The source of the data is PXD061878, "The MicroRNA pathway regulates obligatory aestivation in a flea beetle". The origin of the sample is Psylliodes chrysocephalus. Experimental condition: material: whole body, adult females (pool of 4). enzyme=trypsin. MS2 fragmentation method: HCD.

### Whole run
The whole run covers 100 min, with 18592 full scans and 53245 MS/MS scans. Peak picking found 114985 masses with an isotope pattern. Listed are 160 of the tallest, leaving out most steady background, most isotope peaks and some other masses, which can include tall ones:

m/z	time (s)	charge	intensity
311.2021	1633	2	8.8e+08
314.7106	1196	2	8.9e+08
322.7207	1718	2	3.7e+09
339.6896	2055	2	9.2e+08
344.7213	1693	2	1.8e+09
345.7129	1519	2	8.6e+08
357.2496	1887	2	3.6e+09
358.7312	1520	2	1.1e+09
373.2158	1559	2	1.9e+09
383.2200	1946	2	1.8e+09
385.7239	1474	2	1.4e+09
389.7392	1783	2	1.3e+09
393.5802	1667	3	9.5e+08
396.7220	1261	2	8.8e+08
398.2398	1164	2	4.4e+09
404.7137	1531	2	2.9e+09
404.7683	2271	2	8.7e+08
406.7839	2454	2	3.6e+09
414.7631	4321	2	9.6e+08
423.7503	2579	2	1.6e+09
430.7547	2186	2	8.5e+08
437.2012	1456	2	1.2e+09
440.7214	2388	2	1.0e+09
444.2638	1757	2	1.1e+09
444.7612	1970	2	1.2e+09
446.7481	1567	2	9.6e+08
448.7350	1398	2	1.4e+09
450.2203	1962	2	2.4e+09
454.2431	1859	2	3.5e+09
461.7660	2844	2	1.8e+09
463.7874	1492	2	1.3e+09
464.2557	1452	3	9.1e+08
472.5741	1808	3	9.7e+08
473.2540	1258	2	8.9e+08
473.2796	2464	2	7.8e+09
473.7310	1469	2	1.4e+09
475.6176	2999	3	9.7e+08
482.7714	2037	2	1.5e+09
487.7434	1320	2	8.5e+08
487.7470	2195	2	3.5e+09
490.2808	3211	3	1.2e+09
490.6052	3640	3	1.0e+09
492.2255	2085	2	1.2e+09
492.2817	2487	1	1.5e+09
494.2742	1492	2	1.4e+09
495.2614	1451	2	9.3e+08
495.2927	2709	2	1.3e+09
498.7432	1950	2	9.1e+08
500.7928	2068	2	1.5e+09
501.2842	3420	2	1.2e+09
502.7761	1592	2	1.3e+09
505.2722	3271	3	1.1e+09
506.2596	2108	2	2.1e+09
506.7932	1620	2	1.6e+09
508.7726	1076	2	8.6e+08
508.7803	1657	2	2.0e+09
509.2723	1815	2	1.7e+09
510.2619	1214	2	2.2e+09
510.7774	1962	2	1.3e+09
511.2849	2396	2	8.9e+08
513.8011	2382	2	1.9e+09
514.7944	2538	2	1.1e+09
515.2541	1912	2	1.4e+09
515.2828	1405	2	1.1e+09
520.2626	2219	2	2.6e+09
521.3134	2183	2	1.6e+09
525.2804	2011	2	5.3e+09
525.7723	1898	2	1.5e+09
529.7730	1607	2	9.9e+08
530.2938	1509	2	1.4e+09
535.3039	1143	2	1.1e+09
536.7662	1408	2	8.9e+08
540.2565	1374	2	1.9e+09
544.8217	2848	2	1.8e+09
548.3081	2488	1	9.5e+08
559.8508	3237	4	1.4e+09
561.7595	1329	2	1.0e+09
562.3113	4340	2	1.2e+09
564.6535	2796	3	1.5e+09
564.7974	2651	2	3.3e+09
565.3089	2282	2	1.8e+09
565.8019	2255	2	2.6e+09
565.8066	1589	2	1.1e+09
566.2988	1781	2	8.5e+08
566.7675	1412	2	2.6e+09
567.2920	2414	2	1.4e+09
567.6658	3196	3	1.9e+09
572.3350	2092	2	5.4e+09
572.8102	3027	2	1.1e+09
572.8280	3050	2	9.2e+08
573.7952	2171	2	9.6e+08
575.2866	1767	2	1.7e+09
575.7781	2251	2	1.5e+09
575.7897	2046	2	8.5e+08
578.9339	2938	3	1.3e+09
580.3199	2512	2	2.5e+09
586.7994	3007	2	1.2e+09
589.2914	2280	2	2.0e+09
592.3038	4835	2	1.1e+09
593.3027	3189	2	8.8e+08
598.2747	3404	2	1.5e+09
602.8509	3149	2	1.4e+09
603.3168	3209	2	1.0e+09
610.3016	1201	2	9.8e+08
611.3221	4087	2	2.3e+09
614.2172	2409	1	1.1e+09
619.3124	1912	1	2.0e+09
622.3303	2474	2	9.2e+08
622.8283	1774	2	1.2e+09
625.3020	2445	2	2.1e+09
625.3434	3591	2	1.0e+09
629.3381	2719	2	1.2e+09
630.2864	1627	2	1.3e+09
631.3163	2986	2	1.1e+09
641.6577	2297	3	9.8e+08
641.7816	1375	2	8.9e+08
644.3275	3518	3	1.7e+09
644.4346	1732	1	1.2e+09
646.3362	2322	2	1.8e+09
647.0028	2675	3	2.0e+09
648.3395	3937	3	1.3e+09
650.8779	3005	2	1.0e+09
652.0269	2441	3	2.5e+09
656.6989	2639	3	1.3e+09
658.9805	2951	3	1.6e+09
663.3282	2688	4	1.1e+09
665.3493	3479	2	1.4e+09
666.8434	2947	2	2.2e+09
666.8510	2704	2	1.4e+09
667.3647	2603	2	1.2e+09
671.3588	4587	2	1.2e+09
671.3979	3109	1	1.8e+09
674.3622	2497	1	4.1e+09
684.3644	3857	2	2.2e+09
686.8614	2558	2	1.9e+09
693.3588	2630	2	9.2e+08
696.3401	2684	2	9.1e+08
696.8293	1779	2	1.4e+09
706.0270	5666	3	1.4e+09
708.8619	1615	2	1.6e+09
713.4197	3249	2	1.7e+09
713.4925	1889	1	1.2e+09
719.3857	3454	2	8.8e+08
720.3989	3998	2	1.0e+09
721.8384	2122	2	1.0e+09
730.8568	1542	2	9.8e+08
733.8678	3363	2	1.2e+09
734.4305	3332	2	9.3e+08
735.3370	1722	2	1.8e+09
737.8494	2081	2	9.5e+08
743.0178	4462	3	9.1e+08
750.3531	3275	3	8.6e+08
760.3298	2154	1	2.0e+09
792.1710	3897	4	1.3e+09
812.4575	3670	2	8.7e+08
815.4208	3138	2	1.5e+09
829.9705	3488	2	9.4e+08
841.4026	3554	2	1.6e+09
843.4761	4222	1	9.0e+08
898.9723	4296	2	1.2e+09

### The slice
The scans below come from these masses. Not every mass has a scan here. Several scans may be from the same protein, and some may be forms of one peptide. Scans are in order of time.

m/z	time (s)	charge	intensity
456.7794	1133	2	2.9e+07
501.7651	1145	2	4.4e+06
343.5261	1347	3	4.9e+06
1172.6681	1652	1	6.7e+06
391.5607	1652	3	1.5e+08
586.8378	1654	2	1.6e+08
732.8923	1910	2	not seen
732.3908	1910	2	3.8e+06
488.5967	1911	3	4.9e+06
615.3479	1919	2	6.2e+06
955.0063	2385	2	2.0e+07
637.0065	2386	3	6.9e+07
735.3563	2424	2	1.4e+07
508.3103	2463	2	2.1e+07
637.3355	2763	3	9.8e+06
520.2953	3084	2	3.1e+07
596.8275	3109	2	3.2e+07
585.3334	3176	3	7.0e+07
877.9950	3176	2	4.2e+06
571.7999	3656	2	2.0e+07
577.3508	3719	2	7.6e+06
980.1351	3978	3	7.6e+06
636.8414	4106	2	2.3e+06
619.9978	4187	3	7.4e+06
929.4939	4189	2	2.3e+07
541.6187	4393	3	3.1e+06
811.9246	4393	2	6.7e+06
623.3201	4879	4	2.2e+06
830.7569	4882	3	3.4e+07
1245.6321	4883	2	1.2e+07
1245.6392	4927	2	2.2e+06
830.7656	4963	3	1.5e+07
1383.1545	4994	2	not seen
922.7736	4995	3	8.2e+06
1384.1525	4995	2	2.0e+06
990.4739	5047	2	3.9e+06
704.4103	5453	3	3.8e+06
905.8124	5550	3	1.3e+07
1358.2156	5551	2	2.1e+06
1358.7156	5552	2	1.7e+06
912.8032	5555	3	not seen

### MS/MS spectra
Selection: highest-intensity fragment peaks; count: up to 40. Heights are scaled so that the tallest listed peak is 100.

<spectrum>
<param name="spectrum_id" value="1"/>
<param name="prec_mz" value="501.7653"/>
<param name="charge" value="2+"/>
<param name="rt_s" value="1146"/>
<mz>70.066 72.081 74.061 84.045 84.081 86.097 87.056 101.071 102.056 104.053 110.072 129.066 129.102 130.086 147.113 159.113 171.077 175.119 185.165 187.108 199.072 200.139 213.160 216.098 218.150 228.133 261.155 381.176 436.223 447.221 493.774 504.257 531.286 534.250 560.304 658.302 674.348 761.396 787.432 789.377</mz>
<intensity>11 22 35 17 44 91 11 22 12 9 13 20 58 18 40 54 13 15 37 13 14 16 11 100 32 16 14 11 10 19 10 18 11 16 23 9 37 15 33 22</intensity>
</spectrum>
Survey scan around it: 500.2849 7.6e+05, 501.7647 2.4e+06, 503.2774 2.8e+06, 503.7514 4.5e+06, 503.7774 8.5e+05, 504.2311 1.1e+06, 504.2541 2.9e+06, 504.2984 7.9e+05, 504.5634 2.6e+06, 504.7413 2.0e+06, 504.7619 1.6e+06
What it could be: {"TNLNLNDAK": "99%"}
Interpreted peaks: 74.061 a1, 84.081 immonium K-NH3, 86.097 immonium L/I, 87.056 immonium N, 129.102 y1-H2O, 130.086 y1-NH3, 147.113 y1, 199.072 b2-NH3, 200.139 y2-H2O, 216.098 b2, 218.150 y2, 228.133 int. NL, 447.221 y4, 560.304 y5, 674.348 y6, 787.432 y7

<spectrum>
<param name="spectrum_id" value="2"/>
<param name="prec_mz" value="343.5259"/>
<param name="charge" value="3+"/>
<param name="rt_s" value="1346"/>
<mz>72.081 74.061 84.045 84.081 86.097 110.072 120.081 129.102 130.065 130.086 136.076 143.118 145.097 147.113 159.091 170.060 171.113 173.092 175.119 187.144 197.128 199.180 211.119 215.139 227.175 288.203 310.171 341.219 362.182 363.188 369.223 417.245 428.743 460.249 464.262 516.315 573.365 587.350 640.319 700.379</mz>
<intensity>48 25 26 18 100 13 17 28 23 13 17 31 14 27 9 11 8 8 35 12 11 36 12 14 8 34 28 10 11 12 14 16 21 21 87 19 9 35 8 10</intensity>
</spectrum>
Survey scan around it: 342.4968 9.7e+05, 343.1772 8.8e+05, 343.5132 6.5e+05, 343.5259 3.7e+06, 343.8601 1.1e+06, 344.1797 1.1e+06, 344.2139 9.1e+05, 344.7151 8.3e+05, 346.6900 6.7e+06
What it could be: unassigned

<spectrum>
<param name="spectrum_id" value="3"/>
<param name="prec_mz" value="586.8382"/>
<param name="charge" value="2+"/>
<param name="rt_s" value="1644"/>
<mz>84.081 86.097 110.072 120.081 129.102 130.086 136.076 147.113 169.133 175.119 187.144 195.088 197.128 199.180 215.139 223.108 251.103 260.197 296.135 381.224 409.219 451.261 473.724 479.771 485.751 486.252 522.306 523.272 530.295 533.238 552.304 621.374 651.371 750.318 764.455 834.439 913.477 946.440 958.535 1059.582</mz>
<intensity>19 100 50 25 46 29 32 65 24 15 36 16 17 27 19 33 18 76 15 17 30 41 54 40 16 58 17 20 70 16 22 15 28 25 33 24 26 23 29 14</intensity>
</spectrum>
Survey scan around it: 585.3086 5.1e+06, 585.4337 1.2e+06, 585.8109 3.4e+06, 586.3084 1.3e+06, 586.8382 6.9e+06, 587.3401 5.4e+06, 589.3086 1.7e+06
What it could be: {"ITGHLVYELK": "99%"}
Interpreted peaks: 84.081 immonium K-NH3, 86.097 immonium L/I, 110.072 immonium H, 129.102 y1-H2O, 130.086 y1-NH3, 136.076 immonium Y, 147.113 y1, 187.144 a2, 195.088 int. GH, 197.128 b2-H2O, 215.139 b2, 260.197 y2, 296.135 int. TGH, 381.224 a4, 409.219 b4, 451.261 y7^2, 479.771 y8^2, 522.306 b5, 530.295 y9^2, 552.304 y4, 621.374 b6, 651.371 y5, 764.455 y6, 913.477 b8, 958.535 y8, 1059.582 y9

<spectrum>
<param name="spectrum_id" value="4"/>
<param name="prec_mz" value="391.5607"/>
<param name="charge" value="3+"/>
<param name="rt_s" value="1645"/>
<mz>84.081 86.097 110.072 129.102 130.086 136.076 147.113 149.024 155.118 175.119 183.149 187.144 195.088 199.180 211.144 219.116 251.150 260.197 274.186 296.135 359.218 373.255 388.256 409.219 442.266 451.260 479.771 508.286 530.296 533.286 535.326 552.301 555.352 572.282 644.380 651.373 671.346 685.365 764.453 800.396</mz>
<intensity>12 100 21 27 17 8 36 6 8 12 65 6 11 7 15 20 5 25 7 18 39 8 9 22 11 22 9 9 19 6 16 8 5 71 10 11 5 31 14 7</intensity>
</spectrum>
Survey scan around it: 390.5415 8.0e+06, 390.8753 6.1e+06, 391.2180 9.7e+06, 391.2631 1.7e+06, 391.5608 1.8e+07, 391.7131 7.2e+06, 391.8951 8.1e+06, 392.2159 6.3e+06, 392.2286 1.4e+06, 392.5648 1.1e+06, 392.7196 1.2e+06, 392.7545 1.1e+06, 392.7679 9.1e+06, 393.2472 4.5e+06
Same neutral mass as scan 3, at another charge and at about the same time. Recurring here: scan 3's y1, y2, y4, y5, y6, y7^2, y8^2 and y9^2.
What it could be: {"ITGHLVYELK": "99%"}
Interpreted peaks: 84.081 immonium K-NH3, 86.097 immonium L/I, 110.072 immonium H, 129.102 y1-H2O, 130.086 y1-NH3, 136.076 immonium Y, 147.113 y1, 187.144 a2, 195.088 int. GH, 251.150 int. HL, 260.197 y2, 296.135 int. TGH, 409.219 b4, 451.260 y7^2, 479.771 y8^2, 530.296 y9^2, 552.301 y4, 651.373 y5, 764.453 y6

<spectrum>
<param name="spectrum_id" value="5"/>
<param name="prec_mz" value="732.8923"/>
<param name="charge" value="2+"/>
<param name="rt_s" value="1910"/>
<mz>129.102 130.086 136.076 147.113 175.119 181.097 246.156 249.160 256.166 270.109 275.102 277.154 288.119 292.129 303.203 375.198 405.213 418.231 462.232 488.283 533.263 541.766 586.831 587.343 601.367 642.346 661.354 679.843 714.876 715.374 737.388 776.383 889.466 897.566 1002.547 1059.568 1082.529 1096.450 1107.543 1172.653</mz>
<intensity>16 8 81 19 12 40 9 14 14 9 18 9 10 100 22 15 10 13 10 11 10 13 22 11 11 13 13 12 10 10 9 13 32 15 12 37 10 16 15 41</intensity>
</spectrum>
What it could be: {"YQLGIIDKDDGVK selected as M+1": "99%"}
Interpreted peaks: 129.102 y1-H2O, 130.086 y1-NH3, 136.076 immonium Y, 147.113 y1, 275.102 b2-NH3, 292.129 b2, 303.203 y3, 405.213 b3, 418.231 y4, 462.232 b4, 533.263 y5, 586.831 y11^2, 642.346 y12-NH3^2, 661.354 y6, 776.383 y7, 889.466 y8, 1002.547 y9, 1059.568 y10, 1172.653 y11

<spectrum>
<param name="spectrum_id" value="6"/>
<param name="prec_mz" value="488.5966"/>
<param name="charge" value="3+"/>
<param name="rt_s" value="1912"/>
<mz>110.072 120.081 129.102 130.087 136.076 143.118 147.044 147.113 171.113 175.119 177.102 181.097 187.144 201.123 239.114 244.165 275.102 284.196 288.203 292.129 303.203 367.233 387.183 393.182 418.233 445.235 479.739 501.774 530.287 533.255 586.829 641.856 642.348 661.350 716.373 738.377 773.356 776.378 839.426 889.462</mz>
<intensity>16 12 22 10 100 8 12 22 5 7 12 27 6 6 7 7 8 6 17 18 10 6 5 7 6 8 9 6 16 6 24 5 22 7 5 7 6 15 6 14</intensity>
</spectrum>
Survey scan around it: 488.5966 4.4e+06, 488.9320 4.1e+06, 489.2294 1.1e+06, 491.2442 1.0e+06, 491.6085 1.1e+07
What it could be: {"YQLGIIDKDDGVK": "99%"}
Interpreted peaks: 129.102 y1-H2O, 130.087 y1-NH3, 136.076 immonium Y, 143.118 int. LG-CO, 147.113 y1, 171.113 int. LG, 275.102 b2-NH3, 284.196 int. LGI, 292.129 b2, 303.203 y3, 418.233 y4, 445.235 y8^2, 501.774 y9^2, 530.287 y10^2, 533.255 y5, 586.829 y11^2, 641.856 y12-H2O^2, 642.348 y12-NH3^2, 661.350 y6, 776.378 y7, 889.462 y8

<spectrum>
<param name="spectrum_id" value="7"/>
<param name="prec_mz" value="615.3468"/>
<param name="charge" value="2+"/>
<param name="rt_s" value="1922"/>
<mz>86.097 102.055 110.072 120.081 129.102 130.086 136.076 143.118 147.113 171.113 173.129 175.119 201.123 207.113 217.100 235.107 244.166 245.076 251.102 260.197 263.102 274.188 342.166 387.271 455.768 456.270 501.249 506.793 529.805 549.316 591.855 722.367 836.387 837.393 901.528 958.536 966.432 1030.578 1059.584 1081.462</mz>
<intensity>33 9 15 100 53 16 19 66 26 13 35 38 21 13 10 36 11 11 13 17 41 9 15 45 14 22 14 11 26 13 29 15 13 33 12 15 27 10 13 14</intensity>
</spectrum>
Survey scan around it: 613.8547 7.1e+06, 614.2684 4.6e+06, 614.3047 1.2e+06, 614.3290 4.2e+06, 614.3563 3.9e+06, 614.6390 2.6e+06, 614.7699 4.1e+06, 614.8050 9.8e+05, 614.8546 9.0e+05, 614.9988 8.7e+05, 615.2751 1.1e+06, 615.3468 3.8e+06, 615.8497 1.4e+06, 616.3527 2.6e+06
Compared with scan 3, this peptide measures about 57.02 Da heavier. Shared peaks include that scan's y1, y2, y8 and y9.
What it could be: {"[Carbamidomethyl]-ITGHLVYELK": "70%"}
Interpreted peaks: 86.097 immonium L/I, 102.055 immonium E, 110.072 immonium H, 129.102 y1-H2O, 130.086 y1-NH3, 136.076 immonium Y, 143.118 a1, 147.113 y1, 171.113 b1, 244.166 a2, 260.197 y2, 958.536 y8, 1059.584 y9

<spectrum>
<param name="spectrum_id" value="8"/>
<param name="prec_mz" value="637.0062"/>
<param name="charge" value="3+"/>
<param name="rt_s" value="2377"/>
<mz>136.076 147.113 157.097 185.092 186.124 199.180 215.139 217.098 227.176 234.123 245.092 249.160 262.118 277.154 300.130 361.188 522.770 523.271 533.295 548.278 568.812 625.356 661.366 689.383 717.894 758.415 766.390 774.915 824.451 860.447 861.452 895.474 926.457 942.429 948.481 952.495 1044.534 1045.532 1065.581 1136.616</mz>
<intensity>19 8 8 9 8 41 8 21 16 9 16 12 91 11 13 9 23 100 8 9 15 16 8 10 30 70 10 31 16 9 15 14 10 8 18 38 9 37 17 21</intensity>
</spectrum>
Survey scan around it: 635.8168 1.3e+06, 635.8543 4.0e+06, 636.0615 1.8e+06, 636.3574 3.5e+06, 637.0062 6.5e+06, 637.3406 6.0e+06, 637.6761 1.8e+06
What it could be: {"FNVNGGAIALGHPLAASGSR": "99%"}
Interpreted peaks: 234.123 a2, 245.092 b2-NH3, 262.118 b2, 300.130 int. NGGA, 361.188 b3, 533.295 y11^2, 548.278 y6, 568.812 y12^2, 625.356 y13^2, 661.366 y7, 689.383 y15^2, 717.894 y16^2, 758.415 y8, 774.915 y17^2, 824.451 y18^2, 895.474 y9, 952.495 y10, 1065.581 y11, 1136.616 y12

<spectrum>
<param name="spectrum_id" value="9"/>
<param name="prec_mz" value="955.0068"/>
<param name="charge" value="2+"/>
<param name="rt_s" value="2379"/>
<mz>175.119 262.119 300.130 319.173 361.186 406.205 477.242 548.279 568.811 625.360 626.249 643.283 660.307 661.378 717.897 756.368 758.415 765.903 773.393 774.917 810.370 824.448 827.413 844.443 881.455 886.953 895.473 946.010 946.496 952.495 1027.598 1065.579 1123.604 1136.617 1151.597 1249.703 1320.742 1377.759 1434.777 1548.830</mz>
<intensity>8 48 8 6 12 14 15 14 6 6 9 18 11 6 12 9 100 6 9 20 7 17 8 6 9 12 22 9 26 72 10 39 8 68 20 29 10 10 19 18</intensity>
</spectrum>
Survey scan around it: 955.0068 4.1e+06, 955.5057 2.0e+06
Same neutral mass as scan 8, at another charge and at about the same time. The peaks in common include scan 8's y9, y10, y11, y12, y12^2, y13^2, y16^2 and y17^2.
What it could be: {"FNVNGGAIALGHPLAASGSR": "99%"}
Interpreted peaks: 175.119 y1, 262.119 b2, 300.130 int. NGGA, 319.173 y3, 361.186 b3, 406.205 y4, 477.242 y5, 548.279 y6, 568.811 y12^2, 625.360 y13^2, 643.283 b7-NH3, 660.307 b7, 717.897 y16^2, 756.368 b8-NH3, 758.415 y8, 773.393 b8, 774.917 y17^2, 827.413 b9-NH3, 895.473 y9, 946.010 p-H2O^2, 946.496 p-NH3^2, 952.495 y10, 1065.579 y11, 1123.604 a12, 1136.617 y12, 1151.597 b12, 1249.703 y13, 1320.742 y14, 1377.759 y15, 1434.777 y16, 1548.830 y17

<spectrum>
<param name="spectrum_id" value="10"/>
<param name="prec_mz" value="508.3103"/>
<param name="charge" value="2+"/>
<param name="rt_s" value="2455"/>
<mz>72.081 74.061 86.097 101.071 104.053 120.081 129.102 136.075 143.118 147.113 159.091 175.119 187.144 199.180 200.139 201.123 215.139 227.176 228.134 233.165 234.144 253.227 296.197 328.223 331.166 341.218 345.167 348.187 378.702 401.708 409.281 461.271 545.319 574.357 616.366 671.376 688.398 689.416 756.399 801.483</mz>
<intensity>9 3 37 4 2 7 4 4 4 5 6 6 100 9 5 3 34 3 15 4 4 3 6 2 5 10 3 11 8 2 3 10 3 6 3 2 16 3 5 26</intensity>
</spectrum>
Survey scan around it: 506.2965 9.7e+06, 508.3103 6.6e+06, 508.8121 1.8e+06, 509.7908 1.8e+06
What it could be: {"TIINILNSK": "99%"}
Interpreted peaks: 74.061 a1, 86.097 immonium L/I, 129.102 y1-H2O, 147.113 y1, 187.144 a2, 199.180 int. II-CO, 200.139 int. IN-CO, 215.139 b2, 227.176 int. II, 228.134 int. IN, 234.144 y2, 328.223 b3, 341.218 int. IIN, 348.187 y3, 461.271 y4, 574.357 y5, 671.376 y6-NH3, 688.398 y6, 801.483 y7

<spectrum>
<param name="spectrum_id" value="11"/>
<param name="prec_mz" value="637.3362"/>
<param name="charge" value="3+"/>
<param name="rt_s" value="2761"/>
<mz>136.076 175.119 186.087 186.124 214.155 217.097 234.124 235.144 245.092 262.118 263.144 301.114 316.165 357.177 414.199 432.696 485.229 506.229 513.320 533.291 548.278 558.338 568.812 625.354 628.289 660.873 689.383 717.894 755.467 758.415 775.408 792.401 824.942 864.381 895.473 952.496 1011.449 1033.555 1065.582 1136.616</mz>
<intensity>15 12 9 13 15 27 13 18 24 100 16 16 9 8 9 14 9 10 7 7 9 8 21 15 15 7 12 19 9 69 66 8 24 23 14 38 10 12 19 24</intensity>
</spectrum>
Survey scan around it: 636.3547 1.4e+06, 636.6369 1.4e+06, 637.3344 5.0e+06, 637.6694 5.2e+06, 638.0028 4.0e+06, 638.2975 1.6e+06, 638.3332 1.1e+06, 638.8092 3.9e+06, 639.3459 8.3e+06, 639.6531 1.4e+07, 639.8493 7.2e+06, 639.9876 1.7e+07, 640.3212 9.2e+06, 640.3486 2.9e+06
Relative to scan 9, the neutral mass is about 0.99 Da heavier. Shared peaks include that scan's y8, y9, y10, y11, y12, y12^2, y13^2 and y16^2. Moved by the same mass, divided by the ion's charge: that scan's y17^2 to 775.408.
What it could be: {"FNVN[Deamidated]GGAIALGHPLAASGSR": "99%"}
Interpreted peaks: 175.119 y1, 186.087 int. GGA, 234.124 a2, 245.092 b2-NH3, 262.118 b2, 301.114 int. N[Deamidated]GGA, 533.291 y11^2, 548.278 y6, 568.812 y12^2, 625.354 y13^2, 660.873 y14^2, 689.383 y15^2, 717.894 y16^2, 758.415 y8, 775.408 y17^2, 895.473 y9, 952.496 y10, 1065.582 y11, 1136.616 y12

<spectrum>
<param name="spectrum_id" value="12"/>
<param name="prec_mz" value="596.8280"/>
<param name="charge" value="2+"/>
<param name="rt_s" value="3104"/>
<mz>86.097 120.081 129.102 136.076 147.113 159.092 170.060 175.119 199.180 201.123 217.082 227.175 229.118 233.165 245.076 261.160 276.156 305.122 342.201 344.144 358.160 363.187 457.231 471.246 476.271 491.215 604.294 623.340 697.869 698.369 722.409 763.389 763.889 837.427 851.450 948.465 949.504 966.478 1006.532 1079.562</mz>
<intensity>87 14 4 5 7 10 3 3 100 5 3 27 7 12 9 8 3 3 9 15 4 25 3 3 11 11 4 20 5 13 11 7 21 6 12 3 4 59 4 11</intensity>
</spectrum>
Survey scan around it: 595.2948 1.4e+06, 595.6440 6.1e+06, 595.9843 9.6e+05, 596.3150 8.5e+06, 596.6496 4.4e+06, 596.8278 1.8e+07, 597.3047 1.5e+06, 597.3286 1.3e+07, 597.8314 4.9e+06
What it could be: {"LLDEVFISEK": "99%"}
Interpreted peaks: 86.097 immonium L/I, 120.081 immonium F, 129.102 y1-H2O, 147.113 y1, 199.180 a2, 201.123 int. IS, 217.082 int. SE, 227.175 b2, 229.118 int. LD, 233.165 int. FI-CO, 245.076 int. DE, 261.160 int. FI, 276.156 y2, 342.201 b3, 344.144 int. DEV, 358.160 int. LDE, 363.187 y3, 457.231 int. LDEV, 471.246 b4, 476.271 y4, 491.215 int. DEVF, 623.340 y5, 722.409 y6, 851.450 y7, 948.465 y8-H2O, 966.478 y8, 1079.562 y9

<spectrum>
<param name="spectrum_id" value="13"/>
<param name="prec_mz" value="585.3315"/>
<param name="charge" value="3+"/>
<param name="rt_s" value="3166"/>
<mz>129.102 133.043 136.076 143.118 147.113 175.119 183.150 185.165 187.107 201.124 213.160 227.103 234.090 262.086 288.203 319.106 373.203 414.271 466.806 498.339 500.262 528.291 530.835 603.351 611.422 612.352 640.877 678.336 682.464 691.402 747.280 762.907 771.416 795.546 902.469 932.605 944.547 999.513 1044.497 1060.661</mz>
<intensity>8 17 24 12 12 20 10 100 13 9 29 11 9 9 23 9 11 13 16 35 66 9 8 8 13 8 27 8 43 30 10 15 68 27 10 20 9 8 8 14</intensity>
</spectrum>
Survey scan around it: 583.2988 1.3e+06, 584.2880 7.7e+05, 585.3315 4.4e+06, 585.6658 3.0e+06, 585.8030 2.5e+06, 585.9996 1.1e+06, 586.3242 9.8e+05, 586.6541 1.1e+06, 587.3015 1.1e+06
What it could be: {"VIC[Carbamidomethyl]TGYGAHIALPILR": "99%"}
Interpreted peaks: 133.043 immonium C(cam), 136.076 immonium Y, 175.119 y1, 185.165 a2, 213.160 b2, 234.090 int. C[Carbamidomethyl]T-CO, 262.086 int. C[Carbamidomethyl]T, 288.203 y2, 319.106 int. C[Carbamidomethyl]TG, 466.806 y8^2, 498.339 y4, 530.835 y10^2, 611.422 y5, 640.877 y12^2, 682.464 y6, 691.402 y13^2, 762.907 y14-NH3^2, 771.416 y14^2, 795.546 y7, 932.605 y8, 1060.661 y10

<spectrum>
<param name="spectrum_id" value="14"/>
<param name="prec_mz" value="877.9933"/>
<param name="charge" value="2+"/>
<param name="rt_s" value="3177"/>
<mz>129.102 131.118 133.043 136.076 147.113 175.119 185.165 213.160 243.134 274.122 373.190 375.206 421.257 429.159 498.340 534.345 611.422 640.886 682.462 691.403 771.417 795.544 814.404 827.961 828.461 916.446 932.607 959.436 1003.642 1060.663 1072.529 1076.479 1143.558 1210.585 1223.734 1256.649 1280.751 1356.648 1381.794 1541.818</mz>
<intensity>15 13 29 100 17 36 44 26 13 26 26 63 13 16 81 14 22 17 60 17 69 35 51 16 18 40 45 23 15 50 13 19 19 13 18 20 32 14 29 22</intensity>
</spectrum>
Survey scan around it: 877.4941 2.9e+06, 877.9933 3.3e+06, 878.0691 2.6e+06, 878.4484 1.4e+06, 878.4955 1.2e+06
What it could be: {"VIC[Carbamidomethyl]TGYGAHIALPILR selected as M+1": "99%"}
Interpreted peaks: 133.043 immonium C(cam), 136.076 immonium Y, 175.119 y1, 185.165 a2, 213.160 b2, 274.122 int. IC[Carbamidomethyl], 373.190 b3, 498.340 y4, 611.422 y5, 640.886 y12^2, 682.462 y6, 691.403 y13^2, 771.417 y14^2, 795.544 y7, 827.961 y15^2, 828.461 y15^2 13C, 932.607 y8, 959.436 b9, 1003.642 y9, 1060.663 y10, 1072.529 b10, 1143.558 b11, 1223.734 y11, 1256.649 b12, 1280.751 y12, 1381.794 y13, 1541.818 y14

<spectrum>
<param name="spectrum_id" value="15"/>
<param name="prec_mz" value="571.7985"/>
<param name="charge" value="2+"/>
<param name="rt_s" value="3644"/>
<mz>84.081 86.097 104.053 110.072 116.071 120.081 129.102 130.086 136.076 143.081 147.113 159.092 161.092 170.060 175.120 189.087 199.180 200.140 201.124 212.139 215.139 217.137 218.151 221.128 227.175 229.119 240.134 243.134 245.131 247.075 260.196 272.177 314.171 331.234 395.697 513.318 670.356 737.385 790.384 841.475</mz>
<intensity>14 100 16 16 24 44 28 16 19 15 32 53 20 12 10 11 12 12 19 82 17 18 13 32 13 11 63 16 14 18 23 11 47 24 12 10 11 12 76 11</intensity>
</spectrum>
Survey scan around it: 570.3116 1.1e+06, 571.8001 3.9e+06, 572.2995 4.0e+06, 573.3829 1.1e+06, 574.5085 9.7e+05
What it could be: {"MDILYNFVK": "90%"}
Interpreted peaks: 84.081 immonium K-NH3, 86.097 immonium L/I, 104.053 immonium M, 120.081 immonium F, 129.102 y1-H2O, 130.086 y1-NH3, 136.076 immonium Y, 147.113 y1, 247.075 b2, 670.356 y5

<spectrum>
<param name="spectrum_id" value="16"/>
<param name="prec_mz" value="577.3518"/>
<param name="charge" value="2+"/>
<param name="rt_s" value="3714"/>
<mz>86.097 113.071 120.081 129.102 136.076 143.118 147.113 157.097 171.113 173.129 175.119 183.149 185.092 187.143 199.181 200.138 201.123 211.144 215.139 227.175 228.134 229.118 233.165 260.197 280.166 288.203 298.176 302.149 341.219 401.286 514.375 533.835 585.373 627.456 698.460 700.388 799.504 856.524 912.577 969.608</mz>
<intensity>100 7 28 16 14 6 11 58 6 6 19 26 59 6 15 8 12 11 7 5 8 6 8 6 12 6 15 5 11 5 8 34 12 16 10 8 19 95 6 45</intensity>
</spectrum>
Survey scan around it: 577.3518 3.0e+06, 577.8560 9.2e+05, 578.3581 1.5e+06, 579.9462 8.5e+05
What it could be: {"SPLGGDLLILR": "99%"}
Interpreted peaks: 86.097 immonium L/I, 143.118 int. LG-CO, 157.097 a2, 171.113 int. LG, 175.119 y1, 183.149 int. PL-CO, 185.092 b2, 199.181 int. LL-CO, 201.123 int. DL-CO, 211.144 int. PL, 227.175 int. LL, 228.134 int. LGG, 229.118 int. DL, 280.166 b3-H2O, 288.203 y2, 298.176 b3, 401.286 y3, 514.375 y4, 533.835 y10^2, 627.456 y5, 799.504 y7, 856.524 y8, 969.608 y9

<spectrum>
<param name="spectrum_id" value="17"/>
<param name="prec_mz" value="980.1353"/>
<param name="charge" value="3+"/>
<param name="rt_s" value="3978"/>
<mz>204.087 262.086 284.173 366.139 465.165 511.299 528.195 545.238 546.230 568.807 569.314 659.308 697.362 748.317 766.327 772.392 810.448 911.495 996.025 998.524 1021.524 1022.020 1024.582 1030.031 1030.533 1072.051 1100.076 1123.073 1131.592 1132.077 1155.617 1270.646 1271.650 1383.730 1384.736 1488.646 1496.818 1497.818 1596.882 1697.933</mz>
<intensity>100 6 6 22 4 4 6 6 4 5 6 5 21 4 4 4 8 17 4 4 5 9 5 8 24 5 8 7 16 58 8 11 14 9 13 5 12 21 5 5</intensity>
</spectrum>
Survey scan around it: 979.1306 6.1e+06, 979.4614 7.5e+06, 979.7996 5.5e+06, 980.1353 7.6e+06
What it could be: none found

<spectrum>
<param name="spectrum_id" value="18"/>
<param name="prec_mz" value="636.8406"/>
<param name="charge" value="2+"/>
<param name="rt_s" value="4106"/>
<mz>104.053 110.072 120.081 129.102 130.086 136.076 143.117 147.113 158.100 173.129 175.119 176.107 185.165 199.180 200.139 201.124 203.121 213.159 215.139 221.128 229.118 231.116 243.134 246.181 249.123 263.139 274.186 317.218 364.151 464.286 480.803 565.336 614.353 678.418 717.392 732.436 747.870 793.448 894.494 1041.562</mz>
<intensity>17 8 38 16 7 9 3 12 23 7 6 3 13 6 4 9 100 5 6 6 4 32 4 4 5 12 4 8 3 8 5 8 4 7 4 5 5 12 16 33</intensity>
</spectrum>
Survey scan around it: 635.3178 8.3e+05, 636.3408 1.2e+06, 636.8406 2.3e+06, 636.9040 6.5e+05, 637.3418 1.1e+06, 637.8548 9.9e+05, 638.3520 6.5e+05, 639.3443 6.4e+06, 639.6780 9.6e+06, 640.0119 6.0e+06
What it could be: no peptide assigned

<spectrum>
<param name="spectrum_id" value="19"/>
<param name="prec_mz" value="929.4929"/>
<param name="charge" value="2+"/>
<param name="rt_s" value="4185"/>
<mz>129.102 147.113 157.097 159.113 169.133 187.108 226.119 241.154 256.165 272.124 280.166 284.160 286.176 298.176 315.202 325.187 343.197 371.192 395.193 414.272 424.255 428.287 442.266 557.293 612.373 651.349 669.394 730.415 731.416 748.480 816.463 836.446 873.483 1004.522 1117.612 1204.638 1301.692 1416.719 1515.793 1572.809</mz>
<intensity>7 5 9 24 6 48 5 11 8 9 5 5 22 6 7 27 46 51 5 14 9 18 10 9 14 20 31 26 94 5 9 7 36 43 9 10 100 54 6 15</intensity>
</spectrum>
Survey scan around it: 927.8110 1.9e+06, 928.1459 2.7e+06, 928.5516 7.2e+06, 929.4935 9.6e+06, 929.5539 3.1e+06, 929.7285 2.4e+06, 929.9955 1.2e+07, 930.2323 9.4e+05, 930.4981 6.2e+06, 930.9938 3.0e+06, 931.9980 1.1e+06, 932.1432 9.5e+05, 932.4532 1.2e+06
What it could be: {"SVVGVDPSIMGFGPSPAIK": "99%"}
Interpreted peaks: 129.102 y1-H2O, 147.113 y1, 157.097 int. VG, 159.113 a2, 187.108 b2, 256.165 int. VVG, 272.124 int. GVD, 280.166 int. PSI-H2O, 286.176 b3, 298.176 int. PSI, 315.202 a4, 325.187 b4-H2O, 343.197 b4, 371.192 int. VGVD, 414.272 a5, 424.255 b5-H2O, 428.287 y4, 442.266 b5, 557.293 b6, 612.373 y6, 651.349 y13^2, 669.394 y7, 816.463 y8, 836.446 y17^2, 873.483 y9, 1004.522 y10, 1117.612 y11, 1204.638 y12, 1301.692 y13, 1416.719 y14, 1515.793 y15, 1572.809 y16

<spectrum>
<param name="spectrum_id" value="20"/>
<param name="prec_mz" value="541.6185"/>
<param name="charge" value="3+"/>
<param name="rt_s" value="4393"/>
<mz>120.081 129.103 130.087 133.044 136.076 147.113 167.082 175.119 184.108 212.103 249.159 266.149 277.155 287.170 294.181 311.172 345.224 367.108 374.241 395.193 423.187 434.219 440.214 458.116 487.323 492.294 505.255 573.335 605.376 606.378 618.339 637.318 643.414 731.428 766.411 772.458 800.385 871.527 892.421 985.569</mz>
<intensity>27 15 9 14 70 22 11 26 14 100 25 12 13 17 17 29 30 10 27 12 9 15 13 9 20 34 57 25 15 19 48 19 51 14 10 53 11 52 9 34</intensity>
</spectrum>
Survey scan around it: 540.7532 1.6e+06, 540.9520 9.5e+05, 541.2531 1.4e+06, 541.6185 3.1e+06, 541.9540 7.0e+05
What it could be: {"YLMGGLEQIIAMQR": "90%"}
Interpreted peaks: 136.076 immonium Y, 175.119 y1, 249.159 a2, 277.155 b2, 434.219 y3, 505.255 y4, 618.339 y5, 731.428 y6, 892.421 b8

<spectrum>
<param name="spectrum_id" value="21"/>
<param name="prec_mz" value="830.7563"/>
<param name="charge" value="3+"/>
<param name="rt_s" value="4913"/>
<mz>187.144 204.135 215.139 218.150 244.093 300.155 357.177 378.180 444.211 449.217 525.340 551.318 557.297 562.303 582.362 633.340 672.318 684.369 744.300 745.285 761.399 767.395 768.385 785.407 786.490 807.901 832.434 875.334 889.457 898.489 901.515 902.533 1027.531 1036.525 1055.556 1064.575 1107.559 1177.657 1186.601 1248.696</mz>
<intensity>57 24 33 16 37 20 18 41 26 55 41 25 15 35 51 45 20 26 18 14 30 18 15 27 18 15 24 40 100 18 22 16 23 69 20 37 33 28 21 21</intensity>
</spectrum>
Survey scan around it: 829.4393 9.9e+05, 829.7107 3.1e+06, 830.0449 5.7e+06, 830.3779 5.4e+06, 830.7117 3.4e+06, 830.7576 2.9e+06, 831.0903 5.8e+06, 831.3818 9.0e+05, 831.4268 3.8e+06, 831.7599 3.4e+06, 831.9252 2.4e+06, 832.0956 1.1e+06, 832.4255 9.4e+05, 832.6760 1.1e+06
What it could be: {"TLNDIDLIEINEAFGAQALAC[Carbamidomethyl]AK": "99%"}
Interpreted peaks: 187.144 a2, 215.139 b2, 218.150 y2, 244.093 int. NE, 357.177 int. EIN, 378.180 y3, 444.211 b4, 449.217 y4, 557.297 b5, 562.303 y5, 633.340 y6, 672.318 b6, 761.399 y7, 767.395 b7-H2O, 768.385 b7-NH3, 785.407 b7, 832.434 y8, 889.457 y9, 898.489 b8, 1027.531 b9, 1036.525 y10, 1107.559 y11, 1186.601 y22-NH3^2

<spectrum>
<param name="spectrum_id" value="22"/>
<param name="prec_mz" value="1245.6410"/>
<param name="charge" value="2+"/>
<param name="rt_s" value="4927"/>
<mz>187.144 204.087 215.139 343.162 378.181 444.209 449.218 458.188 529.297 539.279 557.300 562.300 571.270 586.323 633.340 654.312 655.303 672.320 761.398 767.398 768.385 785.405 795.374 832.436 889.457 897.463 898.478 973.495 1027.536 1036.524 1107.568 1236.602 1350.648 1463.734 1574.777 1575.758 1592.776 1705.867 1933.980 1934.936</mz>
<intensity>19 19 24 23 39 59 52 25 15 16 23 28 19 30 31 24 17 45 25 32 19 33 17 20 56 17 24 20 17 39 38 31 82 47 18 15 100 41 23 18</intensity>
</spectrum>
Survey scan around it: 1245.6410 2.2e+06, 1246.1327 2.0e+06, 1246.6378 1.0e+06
The same neutral mass as scan 21, at another charge and at about the same time. Recurring here: scan 21's y4, y5, y6, y7, y8, y9, y10 and y11.
What it could be: {"TLNDIDLIEINEAFGAQALAC[Carbamidomethyl]AK": "90%"}
Interpreted peaks: 187.144 a2, 215.139 b2, 343.162 int. LND, 378.181 y3, 444.209 b4, 449.218 y4, 458.188 int. NDID, 539.279 b5-H2O, 562.300 y5, 633.340 y6, 654.312 b6-H2O, 672.320 b6, 761.398 y7, 767.398 b7-H2O, 768.385 b7-NH3, 785.405 b7, 832.436 y8, 889.457 y9, 1027.536 b9, 1036.524 y10, 1107.568 y11, 1236.602 y12, 1350.648 y13, 1463.734 y14, 1574.777 y15-H2O, 1575.758 y15-NH3, 1592.776 y15, 1705.867 y16, 1933.980 y18

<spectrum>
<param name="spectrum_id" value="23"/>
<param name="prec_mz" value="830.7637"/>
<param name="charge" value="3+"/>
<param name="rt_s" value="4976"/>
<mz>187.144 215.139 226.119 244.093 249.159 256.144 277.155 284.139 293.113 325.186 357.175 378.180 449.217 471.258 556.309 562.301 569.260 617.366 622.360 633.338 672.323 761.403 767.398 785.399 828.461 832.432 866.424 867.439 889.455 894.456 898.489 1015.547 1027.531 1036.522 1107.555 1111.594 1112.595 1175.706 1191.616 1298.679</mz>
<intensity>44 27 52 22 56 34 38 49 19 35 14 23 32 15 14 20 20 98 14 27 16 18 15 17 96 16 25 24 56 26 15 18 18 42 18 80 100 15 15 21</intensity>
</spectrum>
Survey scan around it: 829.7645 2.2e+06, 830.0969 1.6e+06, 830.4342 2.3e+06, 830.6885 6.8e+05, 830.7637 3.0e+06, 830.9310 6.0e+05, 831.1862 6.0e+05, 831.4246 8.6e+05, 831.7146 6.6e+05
Same neutral mass as scan 22, at another charge. Shared peaks include that scan's y4, y5, y6, y7, y8, y9, y10 and y11.
What it could be: {"TLNDIDLIEINEAFGAQALAC[Carbamidomethyl]AK": "90%"}
Interpreted peaks: 187.144 a2, 215.139 b2, 357.175 int. EIN, 378.180 y3, 449.217 y4, 562.301 y5, 633.338 y6, 672.323 b6, 761.403 y7, 767.398 b7-H2O, 785.399 b7, 832.432 y8, 889.455 y9, 898.489 b8, 1027.531 b9, 1036.522 y10, 1107.555 y11

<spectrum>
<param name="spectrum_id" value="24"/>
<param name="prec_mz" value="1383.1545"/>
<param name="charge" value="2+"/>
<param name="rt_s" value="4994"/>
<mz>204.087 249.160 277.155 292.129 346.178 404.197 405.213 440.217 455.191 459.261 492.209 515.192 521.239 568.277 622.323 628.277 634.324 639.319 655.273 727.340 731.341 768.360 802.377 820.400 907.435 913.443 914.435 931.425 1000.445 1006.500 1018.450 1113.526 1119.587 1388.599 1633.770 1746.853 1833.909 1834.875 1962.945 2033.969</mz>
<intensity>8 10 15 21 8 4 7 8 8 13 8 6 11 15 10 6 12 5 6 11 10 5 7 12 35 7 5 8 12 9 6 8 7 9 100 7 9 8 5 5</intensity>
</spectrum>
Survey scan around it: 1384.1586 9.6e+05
What it could be: {"YLYQYAESIPC[Carbamidomethyl]EQLVSWLC[Carbamidomethyl]DVK selected as M+1": "99%"}
Interpreted peaks: 249.160 a2, 277.155 b2, 292.129 int. YQ, 405.213 int. LYQ, 440.217 b3, 455.191 int. YQY, 492.209 int. QYAE, 515.192 int. PC[Carbamidomethyl]EQ, 521.239 y4, 568.277 b4, 628.277 int. PC[Carbamidomethyl]EQL, 634.324 y5, 727.340 int. PC[Carbamidomethyl]EQLV, 731.341 b5, 802.377 b6, 820.400 y6, 907.435 y7, 931.425 b7, 1000.445 b8-H2O, 1006.500 y8, 1018.450 b8, 1113.526 b9-H2O, 1119.587 y9, 1633.770 y13, 1746.853 y14, 1962.945 y16, 2033.969 y17

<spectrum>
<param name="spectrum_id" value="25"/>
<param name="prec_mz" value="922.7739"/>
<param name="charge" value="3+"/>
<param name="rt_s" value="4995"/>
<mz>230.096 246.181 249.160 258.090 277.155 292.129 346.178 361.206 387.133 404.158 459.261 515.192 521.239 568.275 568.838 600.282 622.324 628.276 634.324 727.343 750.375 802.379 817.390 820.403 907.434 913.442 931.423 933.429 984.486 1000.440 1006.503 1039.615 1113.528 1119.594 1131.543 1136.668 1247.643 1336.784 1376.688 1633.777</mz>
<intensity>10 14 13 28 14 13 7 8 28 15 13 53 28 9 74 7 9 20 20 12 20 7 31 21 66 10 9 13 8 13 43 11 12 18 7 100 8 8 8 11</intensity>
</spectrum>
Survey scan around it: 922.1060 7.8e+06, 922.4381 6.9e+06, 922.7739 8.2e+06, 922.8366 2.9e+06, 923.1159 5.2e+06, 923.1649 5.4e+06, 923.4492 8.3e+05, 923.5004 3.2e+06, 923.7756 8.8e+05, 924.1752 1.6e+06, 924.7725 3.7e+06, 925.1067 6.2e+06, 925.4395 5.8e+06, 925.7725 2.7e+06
What it could be: {"YLYQYAESIPC[Carbamidomethyl]EQLVSWLC[Carbamidomethyl]DVK selected as M+2": "99%"}
Interpreted peaks: 230.096 int. PC[Carbamidomethyl]-CO, 246.181 y2, 249.160 a2, 258.090 int. PC[Carbamidomethyl], 277.155 b2, 292.129 int. YQ, 361.206 y3, 387.133 int. PC[Carbamidomethyl]E, 515.192 int. PC[Carbamidomethyl]EQ, 521.239 y4, 568.275 b4, 628.276 int. PC[Carbamidomethyl]EQL, 634.324 y5, 727.343 int. PC[Carbamidomethyl]EQLV, 802.379 b6, 817.390 y13^2, 820.403 y6, 907.434 y7, 931.423 b7, 1000.440 b8-H2O, 1006.503 y8, 1113.528 b9-H2O, 1119.594 y9, 1131.543 b9, 1247.643 y10, 1376.688 y11, 1633.777 y13

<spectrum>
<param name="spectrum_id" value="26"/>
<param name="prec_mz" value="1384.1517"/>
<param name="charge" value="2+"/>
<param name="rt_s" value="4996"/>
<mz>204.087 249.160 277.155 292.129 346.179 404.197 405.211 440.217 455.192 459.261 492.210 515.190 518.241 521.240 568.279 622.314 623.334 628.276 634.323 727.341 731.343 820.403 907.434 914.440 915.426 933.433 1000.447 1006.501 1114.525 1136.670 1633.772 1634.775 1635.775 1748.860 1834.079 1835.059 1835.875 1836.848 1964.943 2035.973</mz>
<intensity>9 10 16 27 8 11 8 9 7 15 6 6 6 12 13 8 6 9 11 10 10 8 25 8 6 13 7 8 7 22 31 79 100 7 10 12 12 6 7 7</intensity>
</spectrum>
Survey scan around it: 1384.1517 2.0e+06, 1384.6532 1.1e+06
What it could be: {"YLYQYAESIPC[Carbamidomethyl]EQLVSWLC[Carbamidomethyl]DVK selected as M+3": "45%", "YLYQYAESIPC[Carbamidomethyl]EQ[Deamidated]LVSWLC[Carbamidomethyl]DVK selected as M+2": "45%"}
Interpreted peaks (top candidate): 249.160 a2, 277.155 b2, 405.211 int. LYQ, 440.217 b3, 455.192 int. YQY, 492.210 int. QYAE, 515.190 int. PC[Carbamidomethyl]EQ, 521.240 y4, 568.279 b4, 628.276 int. PC[Carbamidomethyl]EQL, 634.323 y5, 727.341 int. PC[Carbamidomethyl]EQLV, 731.343 b5, 820.403 y6, 907.434 y7, 1000.447 b8-H2O, 1006.501 y8, 1633.772 y13, 1634.775 y13 13C, 1635.775 y13 13C2

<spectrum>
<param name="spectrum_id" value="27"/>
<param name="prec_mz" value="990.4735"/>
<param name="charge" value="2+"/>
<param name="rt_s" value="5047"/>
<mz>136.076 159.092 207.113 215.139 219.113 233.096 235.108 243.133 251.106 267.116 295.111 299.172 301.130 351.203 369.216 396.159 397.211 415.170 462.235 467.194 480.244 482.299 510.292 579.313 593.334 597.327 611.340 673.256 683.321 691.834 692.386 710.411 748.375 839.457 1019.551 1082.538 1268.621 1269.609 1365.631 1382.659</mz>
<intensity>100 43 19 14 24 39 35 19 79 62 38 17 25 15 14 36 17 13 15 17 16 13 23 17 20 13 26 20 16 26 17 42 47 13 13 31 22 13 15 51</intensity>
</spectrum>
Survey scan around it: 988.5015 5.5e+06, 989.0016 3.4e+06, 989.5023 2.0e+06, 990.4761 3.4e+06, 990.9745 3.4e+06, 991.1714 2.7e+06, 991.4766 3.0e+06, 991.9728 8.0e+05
What it could be: {"IEGPLTVEENWNIAYMT": "99%"}
Interpreted peaks: 136.076 immonium Y, 159.092 immonium W, 207.113 int. AY-CO, 215.139 a2, 233.096 y2-H2O, 235.108 int. AY, 243.133 b2, 251.106 y2, 267.116 int. YM-CO, 295.111 int. YM, 299.172 int. NIA, 301.130 int. NW, 369.216 a4, 396.159 y3-H2O, 397.211 b4, 415.170 int. NWN, 462.235 int. NIAY, 467.194 y4-H2O, 482.299 a5, 510.292 b5, 593.334 b6-H2O, 611.340 b6, 710.411 b7, 839.457 b8, 1082.538 b10, 1268.621 b11, 1365.631 b12-NH3, 1382.659 b12

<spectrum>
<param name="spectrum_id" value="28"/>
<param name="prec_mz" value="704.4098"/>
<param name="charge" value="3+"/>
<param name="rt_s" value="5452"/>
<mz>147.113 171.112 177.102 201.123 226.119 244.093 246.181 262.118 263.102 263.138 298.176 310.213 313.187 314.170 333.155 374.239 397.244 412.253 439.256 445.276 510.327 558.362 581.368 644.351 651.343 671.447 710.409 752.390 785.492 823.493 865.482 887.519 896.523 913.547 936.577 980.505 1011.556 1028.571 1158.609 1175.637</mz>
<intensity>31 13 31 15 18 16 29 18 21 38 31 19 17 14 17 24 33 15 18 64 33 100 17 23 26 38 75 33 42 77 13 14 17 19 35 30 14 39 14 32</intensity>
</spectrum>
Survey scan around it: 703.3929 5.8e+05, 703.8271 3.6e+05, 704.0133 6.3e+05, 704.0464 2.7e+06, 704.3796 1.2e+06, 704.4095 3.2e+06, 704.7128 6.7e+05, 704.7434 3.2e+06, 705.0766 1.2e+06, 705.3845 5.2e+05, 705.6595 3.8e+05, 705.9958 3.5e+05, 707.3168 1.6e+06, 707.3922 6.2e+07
What it could be: {"SPLVLAELLFDQNILAQVK": "99%"}
Interpreted peaks: 147.113 y1, 244.093 int. DQ, 246.181 y2, 263.102 int. FD, 298.176 b3, 310.213 int. PLV, 313.187 int. LAQ, 314.170 int. LAE, 374.239 y3, 397.244 b4, 412.253 int. NILA, 445.276 y4, 510.327 b5, 558.362 y5, 581.368 b6, 671.447 y6, 710.409 b7, 785.492 y7, 823.493 b8, 896.523 y8-NH3, 913.547 y8, 936.577 b9, 1011.556 y9-NH3, 1028.571 y9, 1158.609 y10-NH3, 1175.637 y10

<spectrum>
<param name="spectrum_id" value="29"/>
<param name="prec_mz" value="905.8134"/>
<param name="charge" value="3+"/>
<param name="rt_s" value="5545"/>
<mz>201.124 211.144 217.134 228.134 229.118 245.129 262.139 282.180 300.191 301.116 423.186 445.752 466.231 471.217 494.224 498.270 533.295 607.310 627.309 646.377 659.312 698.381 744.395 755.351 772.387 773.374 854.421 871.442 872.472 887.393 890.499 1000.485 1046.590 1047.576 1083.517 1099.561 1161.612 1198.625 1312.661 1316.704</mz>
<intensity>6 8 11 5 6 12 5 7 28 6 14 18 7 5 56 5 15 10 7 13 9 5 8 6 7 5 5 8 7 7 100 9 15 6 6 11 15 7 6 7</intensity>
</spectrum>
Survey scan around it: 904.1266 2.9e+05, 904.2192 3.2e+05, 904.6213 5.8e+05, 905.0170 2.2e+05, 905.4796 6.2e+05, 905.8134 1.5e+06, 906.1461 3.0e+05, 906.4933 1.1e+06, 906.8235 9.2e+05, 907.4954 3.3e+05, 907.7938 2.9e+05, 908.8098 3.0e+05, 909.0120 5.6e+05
What it could be: {"LDPFWNNLVVGGLQDGVPFLGTIDK selected as M+1": "99%"}
Interpreted peaks: 201.124 a2, 217.134 int. PF-CO, 228.134 int. NL, 229.118 b2, 245.129 int. PF, 262.139 y2, 301.116 int. QDG, 445.752 y8^2, 533.295 y5, 646.377 y6, 659.312 b5, 755.351 b6-H2O, 872.472 y8-H2O, 887.393 b7, 890.499 y8, 1000.485 b8, 1046.590 y10, 1099.561 b9, 1161.612 y11, 1198.625 b10, 1312.661 b12

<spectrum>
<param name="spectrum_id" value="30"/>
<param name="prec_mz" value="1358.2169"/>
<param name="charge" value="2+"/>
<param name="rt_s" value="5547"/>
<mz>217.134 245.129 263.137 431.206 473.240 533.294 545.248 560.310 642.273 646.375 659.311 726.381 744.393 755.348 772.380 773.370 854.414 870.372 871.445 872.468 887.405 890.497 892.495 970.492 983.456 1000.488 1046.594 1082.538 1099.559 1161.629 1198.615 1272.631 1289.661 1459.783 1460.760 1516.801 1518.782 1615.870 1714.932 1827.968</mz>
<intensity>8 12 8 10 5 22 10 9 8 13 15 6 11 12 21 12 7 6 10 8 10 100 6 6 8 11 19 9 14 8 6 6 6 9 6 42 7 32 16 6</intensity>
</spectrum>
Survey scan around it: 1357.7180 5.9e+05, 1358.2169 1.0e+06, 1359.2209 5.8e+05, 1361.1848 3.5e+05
What it could be: {"LDPFWNNLVVGGLQDGVPFLGTIDK selected as M+1": "99%"}
Interpreted peaks: 217.134 int. PF-CO, 245.129 int. PF, 431.206 int. PFW, 473.240 b4, 533.294 y5, 545.248 int. PFWN, 646.375 y6, 659.311 b5, 755.348 b6-H2O, 772.380 int. PFWNNL, 773.370 b6, 870.372 b7-NH3, 887.405 b7, 890.497 y8, 983.456 b8-NH3, 1000.488 b8, 1046.594 y10, 1082.538 b9-NH3, 1099.559 b9, 1161.629 y11, 1198.615 b10, 1272.631 y12-NH3, 1289.661 y12, 1459.783 y14, 1516.801 y15, 1615.870 y16, 1714.932 y17

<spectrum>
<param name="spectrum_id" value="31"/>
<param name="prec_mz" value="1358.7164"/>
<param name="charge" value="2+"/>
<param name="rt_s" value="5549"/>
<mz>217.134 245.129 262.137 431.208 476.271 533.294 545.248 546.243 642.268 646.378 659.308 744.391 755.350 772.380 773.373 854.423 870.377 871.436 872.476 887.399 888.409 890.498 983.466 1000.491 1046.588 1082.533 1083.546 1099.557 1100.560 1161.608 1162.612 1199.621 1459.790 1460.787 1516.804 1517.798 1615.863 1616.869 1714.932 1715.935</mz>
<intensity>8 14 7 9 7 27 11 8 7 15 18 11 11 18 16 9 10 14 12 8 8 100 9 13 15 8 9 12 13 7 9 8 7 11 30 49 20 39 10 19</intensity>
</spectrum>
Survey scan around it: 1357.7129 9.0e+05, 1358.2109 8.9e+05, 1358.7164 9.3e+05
What it could be: {"LDPFWNNLVVGGLQDGVPFLGTIDK selected as M+2": "99%"}
Interpreted peaks: 217.134 int. PF-CO, 245.129 int. PF, 262.137 y2, 431.208 int. PFW, 476.271 y4, 533.294 y5, 545.248 int. PFWN, 646.378 y6, 659.308 b5, 755.350 b6-H2O, 772.380 int. PFWNNL, 773.373 b6, 870.377 b7-NH3, 872.476 y8-H2O, 887.399 b7, 888.409 b7 13C, 890.498 y8, 983.466 b8-NH3, 1000.491 b8, 1046.588 y10, 1082.533 b9-NH3, 1099.557 b9, 1100.560 b9 13C, 1161.608 y11, 1162.612 y11 13C, 1459.790 y14, 1460.787 y14 13C, 1516.804 y15, 1517.798 y15 13C, 1615.863 y16, 1616.869 y16 13C, 1714.932 y17, 1715.935 y17 13C

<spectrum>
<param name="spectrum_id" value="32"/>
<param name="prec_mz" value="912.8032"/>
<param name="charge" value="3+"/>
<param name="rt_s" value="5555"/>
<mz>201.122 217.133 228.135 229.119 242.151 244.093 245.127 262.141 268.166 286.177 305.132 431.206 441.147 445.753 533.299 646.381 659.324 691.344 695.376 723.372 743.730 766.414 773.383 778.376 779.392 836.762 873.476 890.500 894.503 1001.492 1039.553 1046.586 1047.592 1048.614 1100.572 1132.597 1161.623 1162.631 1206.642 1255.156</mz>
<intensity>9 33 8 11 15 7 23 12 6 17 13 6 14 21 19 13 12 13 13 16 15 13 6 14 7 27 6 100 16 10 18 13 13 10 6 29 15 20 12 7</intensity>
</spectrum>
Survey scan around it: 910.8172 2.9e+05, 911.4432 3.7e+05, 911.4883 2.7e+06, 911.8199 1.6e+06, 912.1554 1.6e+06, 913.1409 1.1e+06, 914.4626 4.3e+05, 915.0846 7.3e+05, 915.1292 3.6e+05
What it could be: {"LDPFWNNLVVGGLQDGVPFLGTIDK with a sodium ion in place of a proton (+21.982 Da) (unlocalised)": "40%"}
Interpreted peaks: 201.122 a2, 228.135 int. NL, 229.119 b2, 242.151 int. LQ, 262.141 y2, 445.753 y8^2, 533.299 y5, 646.381 y6, 659.324 b5, 873.476 y8-NH3, 890.500 y8, 1039.553 y20^2, 1046.586 y10, 1047.592 y10 13C, 1132.597 y21^2

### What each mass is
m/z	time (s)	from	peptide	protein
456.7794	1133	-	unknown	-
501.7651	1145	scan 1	TNLNLNDAK	Proteasome subunit beta (A0A9P0GIV4)
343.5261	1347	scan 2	unknown	-
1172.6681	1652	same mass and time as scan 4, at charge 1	ITGHLVYELK	Mitochondrial 3-ketoacyl-coa thiolase (A0A9P0CS18)
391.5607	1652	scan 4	ITGHLVYELK	Mitochondrial 3-ketoacyl-coa thiolase (A0A9P0CS18)
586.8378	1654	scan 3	ITGHLVYELK	Mitochondrial 3-ketoacyl-coa thiolase (A0A9P0CS18)
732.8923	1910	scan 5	YQLGIIDKDDGVK selected as M+1	Proteasome subunit beta (A0A9P0GIV4)
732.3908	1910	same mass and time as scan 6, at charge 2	YQLGIIDKDDGVK	Proteasome subunit beta (A0A9P0GIV4)
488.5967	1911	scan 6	YQLGIIDKDDGVK	Proteasome subunit beta (A0A9P0GIV4)
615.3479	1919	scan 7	[Carbamidomethyl]-ITGHLVYELK (uncertain)	Mitochondrial 3-ketoacyl-coa thiolase (A0A9P0CS18), if the peptide is right
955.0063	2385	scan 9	FNVNGGAIALGHPLAASGSR	Mitochondrial 3-ketoacyl-coa thiolase (A0A9P0CS18)
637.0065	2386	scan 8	FNVNGGAIALGHPLAASGSR	Mitochondrial 3-ketoacyl-coa thiolase (A0A9P0CS18)
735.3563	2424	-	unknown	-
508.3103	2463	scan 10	TIINILNSK	Proteasome subunit alpha type (A0A9P0D806)
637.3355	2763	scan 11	FNVN[Deamidated]GGAIALGHPLAASGSR	Mitochondrial 3-ketoacyl-coa thiolase (A0A9P0CS18)
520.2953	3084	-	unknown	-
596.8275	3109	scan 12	LLDEVFISEK	Proteasome subunit alpha type (A0A9P0D806)
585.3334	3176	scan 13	VIC[Carbamidomethyl]TGYGAHIALPILR	Proteasome subunit beta (A0A9P0GIV4)
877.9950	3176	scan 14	VIC[Carbamidomethyl]TGYGAHIALPILR selected as M+1	Proteasome subunit beta (A0A9P0GIV4)
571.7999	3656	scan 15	MDILYNFVK	Eukaryotic translation initiation factor 5 (A0A9P0G539)
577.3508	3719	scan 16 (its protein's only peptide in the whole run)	SPLGGDLLILR	Actin-like protein 6A (A0A9P0GMV0) (rests on one peptide)
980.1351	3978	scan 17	unknown	-
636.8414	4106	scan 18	unknown	-
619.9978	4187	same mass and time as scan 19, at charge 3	SVVGVDPSIMGFGPSPAIK	Mitochondrial 3-ketoacyl-coa thiolase (A0A9P0CS18)
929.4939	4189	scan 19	SVVGVDPSIMGFGPSPAIK	Mitochondrial 3-ketoacyl-coa thiolase (A0A9P0CS18)
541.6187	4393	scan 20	YLMGGLEQIIAMQR	Eukaryotic translation initiation factor 5 (A0A9P0G539)
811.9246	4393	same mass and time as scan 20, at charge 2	YLMGGLEQIIAMQR	Eukaryotic translation initiation factor 5 (A0A9P0G539)
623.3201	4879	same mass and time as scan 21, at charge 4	TLNDIDLIEINEAFGAQALAC[Carbamidomethyl]AK	Mitochondrial 3-ketoacyl-coa thiolase (A0A9P0CS18)
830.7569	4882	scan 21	TLNDIDLIEINEAFGAQALAC[Carbamidomethyl]AK	Mitochondrial 3-ketoacyl-coa thiolase (A0A9P0CS18)
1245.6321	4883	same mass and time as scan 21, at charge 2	TLNDIDLIEINEAFGAQALAC[Carbamidomethyl]AK	Mitochondrial 3-ketoacyl-coa thiolase (A0A9P0CS18)
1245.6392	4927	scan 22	TLNDIDLIEINEAFGAQALAC[Carbamidomethyl]AK	Mitochondrial 3-ketoacyl-coa thiolase (A0A9P0CS18)
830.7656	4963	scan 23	TLNDIDLIEINEAFGAQALAC[Carbamidomethyl]AK	Mitochondrial 3-ketoacyl-coa thiolase (A0A9P0CS18)
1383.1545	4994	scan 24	YLYQYAESIPC[Carbamidomethyl]EQLVSWLC[Carbamidomethyl]DVK selected as M+1	Proteasome subunit alpha type (A0A9P0D806)
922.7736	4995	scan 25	YLYQYAESIPC[Carbamidomethyl]EQLVSWLC[Carbamidomethyl]DVK selected as M+2	Proteasome subunit alpha type (A0A9P0D806)
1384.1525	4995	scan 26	YLYQYAESIPC[Carbamidomethyl]EQLVSWLC[Carbamidomethyl]DVK selected as M+3 (uncertain)	Proteasome subunit alpha type (A0A9P0D806)
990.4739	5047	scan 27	IEGPLTVEENWNIAYMT	Proteasome subunit beta (A0A9P0GIV4)
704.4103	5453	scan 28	SPLVLAELLFDQNILAQVK	Eukaryotic translation initiation factor 5 (A0A9P0G539)
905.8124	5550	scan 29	LDPFWNNLVVGGLQDGVPFLGTIDK selected as M+1	Proteasome subunit beta (A0A9P0GIV4)
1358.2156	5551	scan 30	LDPFWNNLVVGGLQDGVPFLGTIDK selected as M+1	Proteasome subunit beta (A0A9P0GIV4)
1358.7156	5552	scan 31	LDPFWNNLVVGGLQDGVPFLGTIDK selected as M+2	Proteasome subunit beta (A0A9P0GIV4)
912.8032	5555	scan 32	LDPFWNNLVVGGLQDGVPFLGTIDK with a sodium ion in place of a proton (+21.982 Da); the site is not settled (only a guess)	Proteasome subunit beta (A0A9P0GIV4), if the peptide is right

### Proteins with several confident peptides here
- Scans 1, 5, 6, 13, 14, 27, 29, 30 and 31: 5 peptides of Proteasome subunit beta (PSYICH_LOCUS11478, A0A9P0GIV4). These scans cover residues 141-165, 174-189, 196-204 and 225-254 of its 254 residues. Scan 32 may belong here too.
- Scans 3, 4, 8, 9, 11, 19, 21, 22 and 23: 4 peptides of Mitochondrial 3-ketoacyl-coa thiolase (PSYICH_LOCUS5255, A0A9P0CS18). These scans cover residues 286-304, 313-335 and 344-373 of its 399 residues. Scan 7 may belong here too.
- Scans 10, 12, 24, 25 and 26: 3 peptides of Proteasome subunit alpha type (PSYICH_LOCUS15037, A0A9P0D806). These scans cover residues 55-64, 97-118 and 223-231 of its 259 residues.
- Scans 15, 20 and 28: 3 peptides of Eukaryotic translation initiation factor 5 (PSYICH_LOCUS3989, A0A9P0G539). These scans cover residues 242-250, 280-298 and 317-330 of its 442 residues.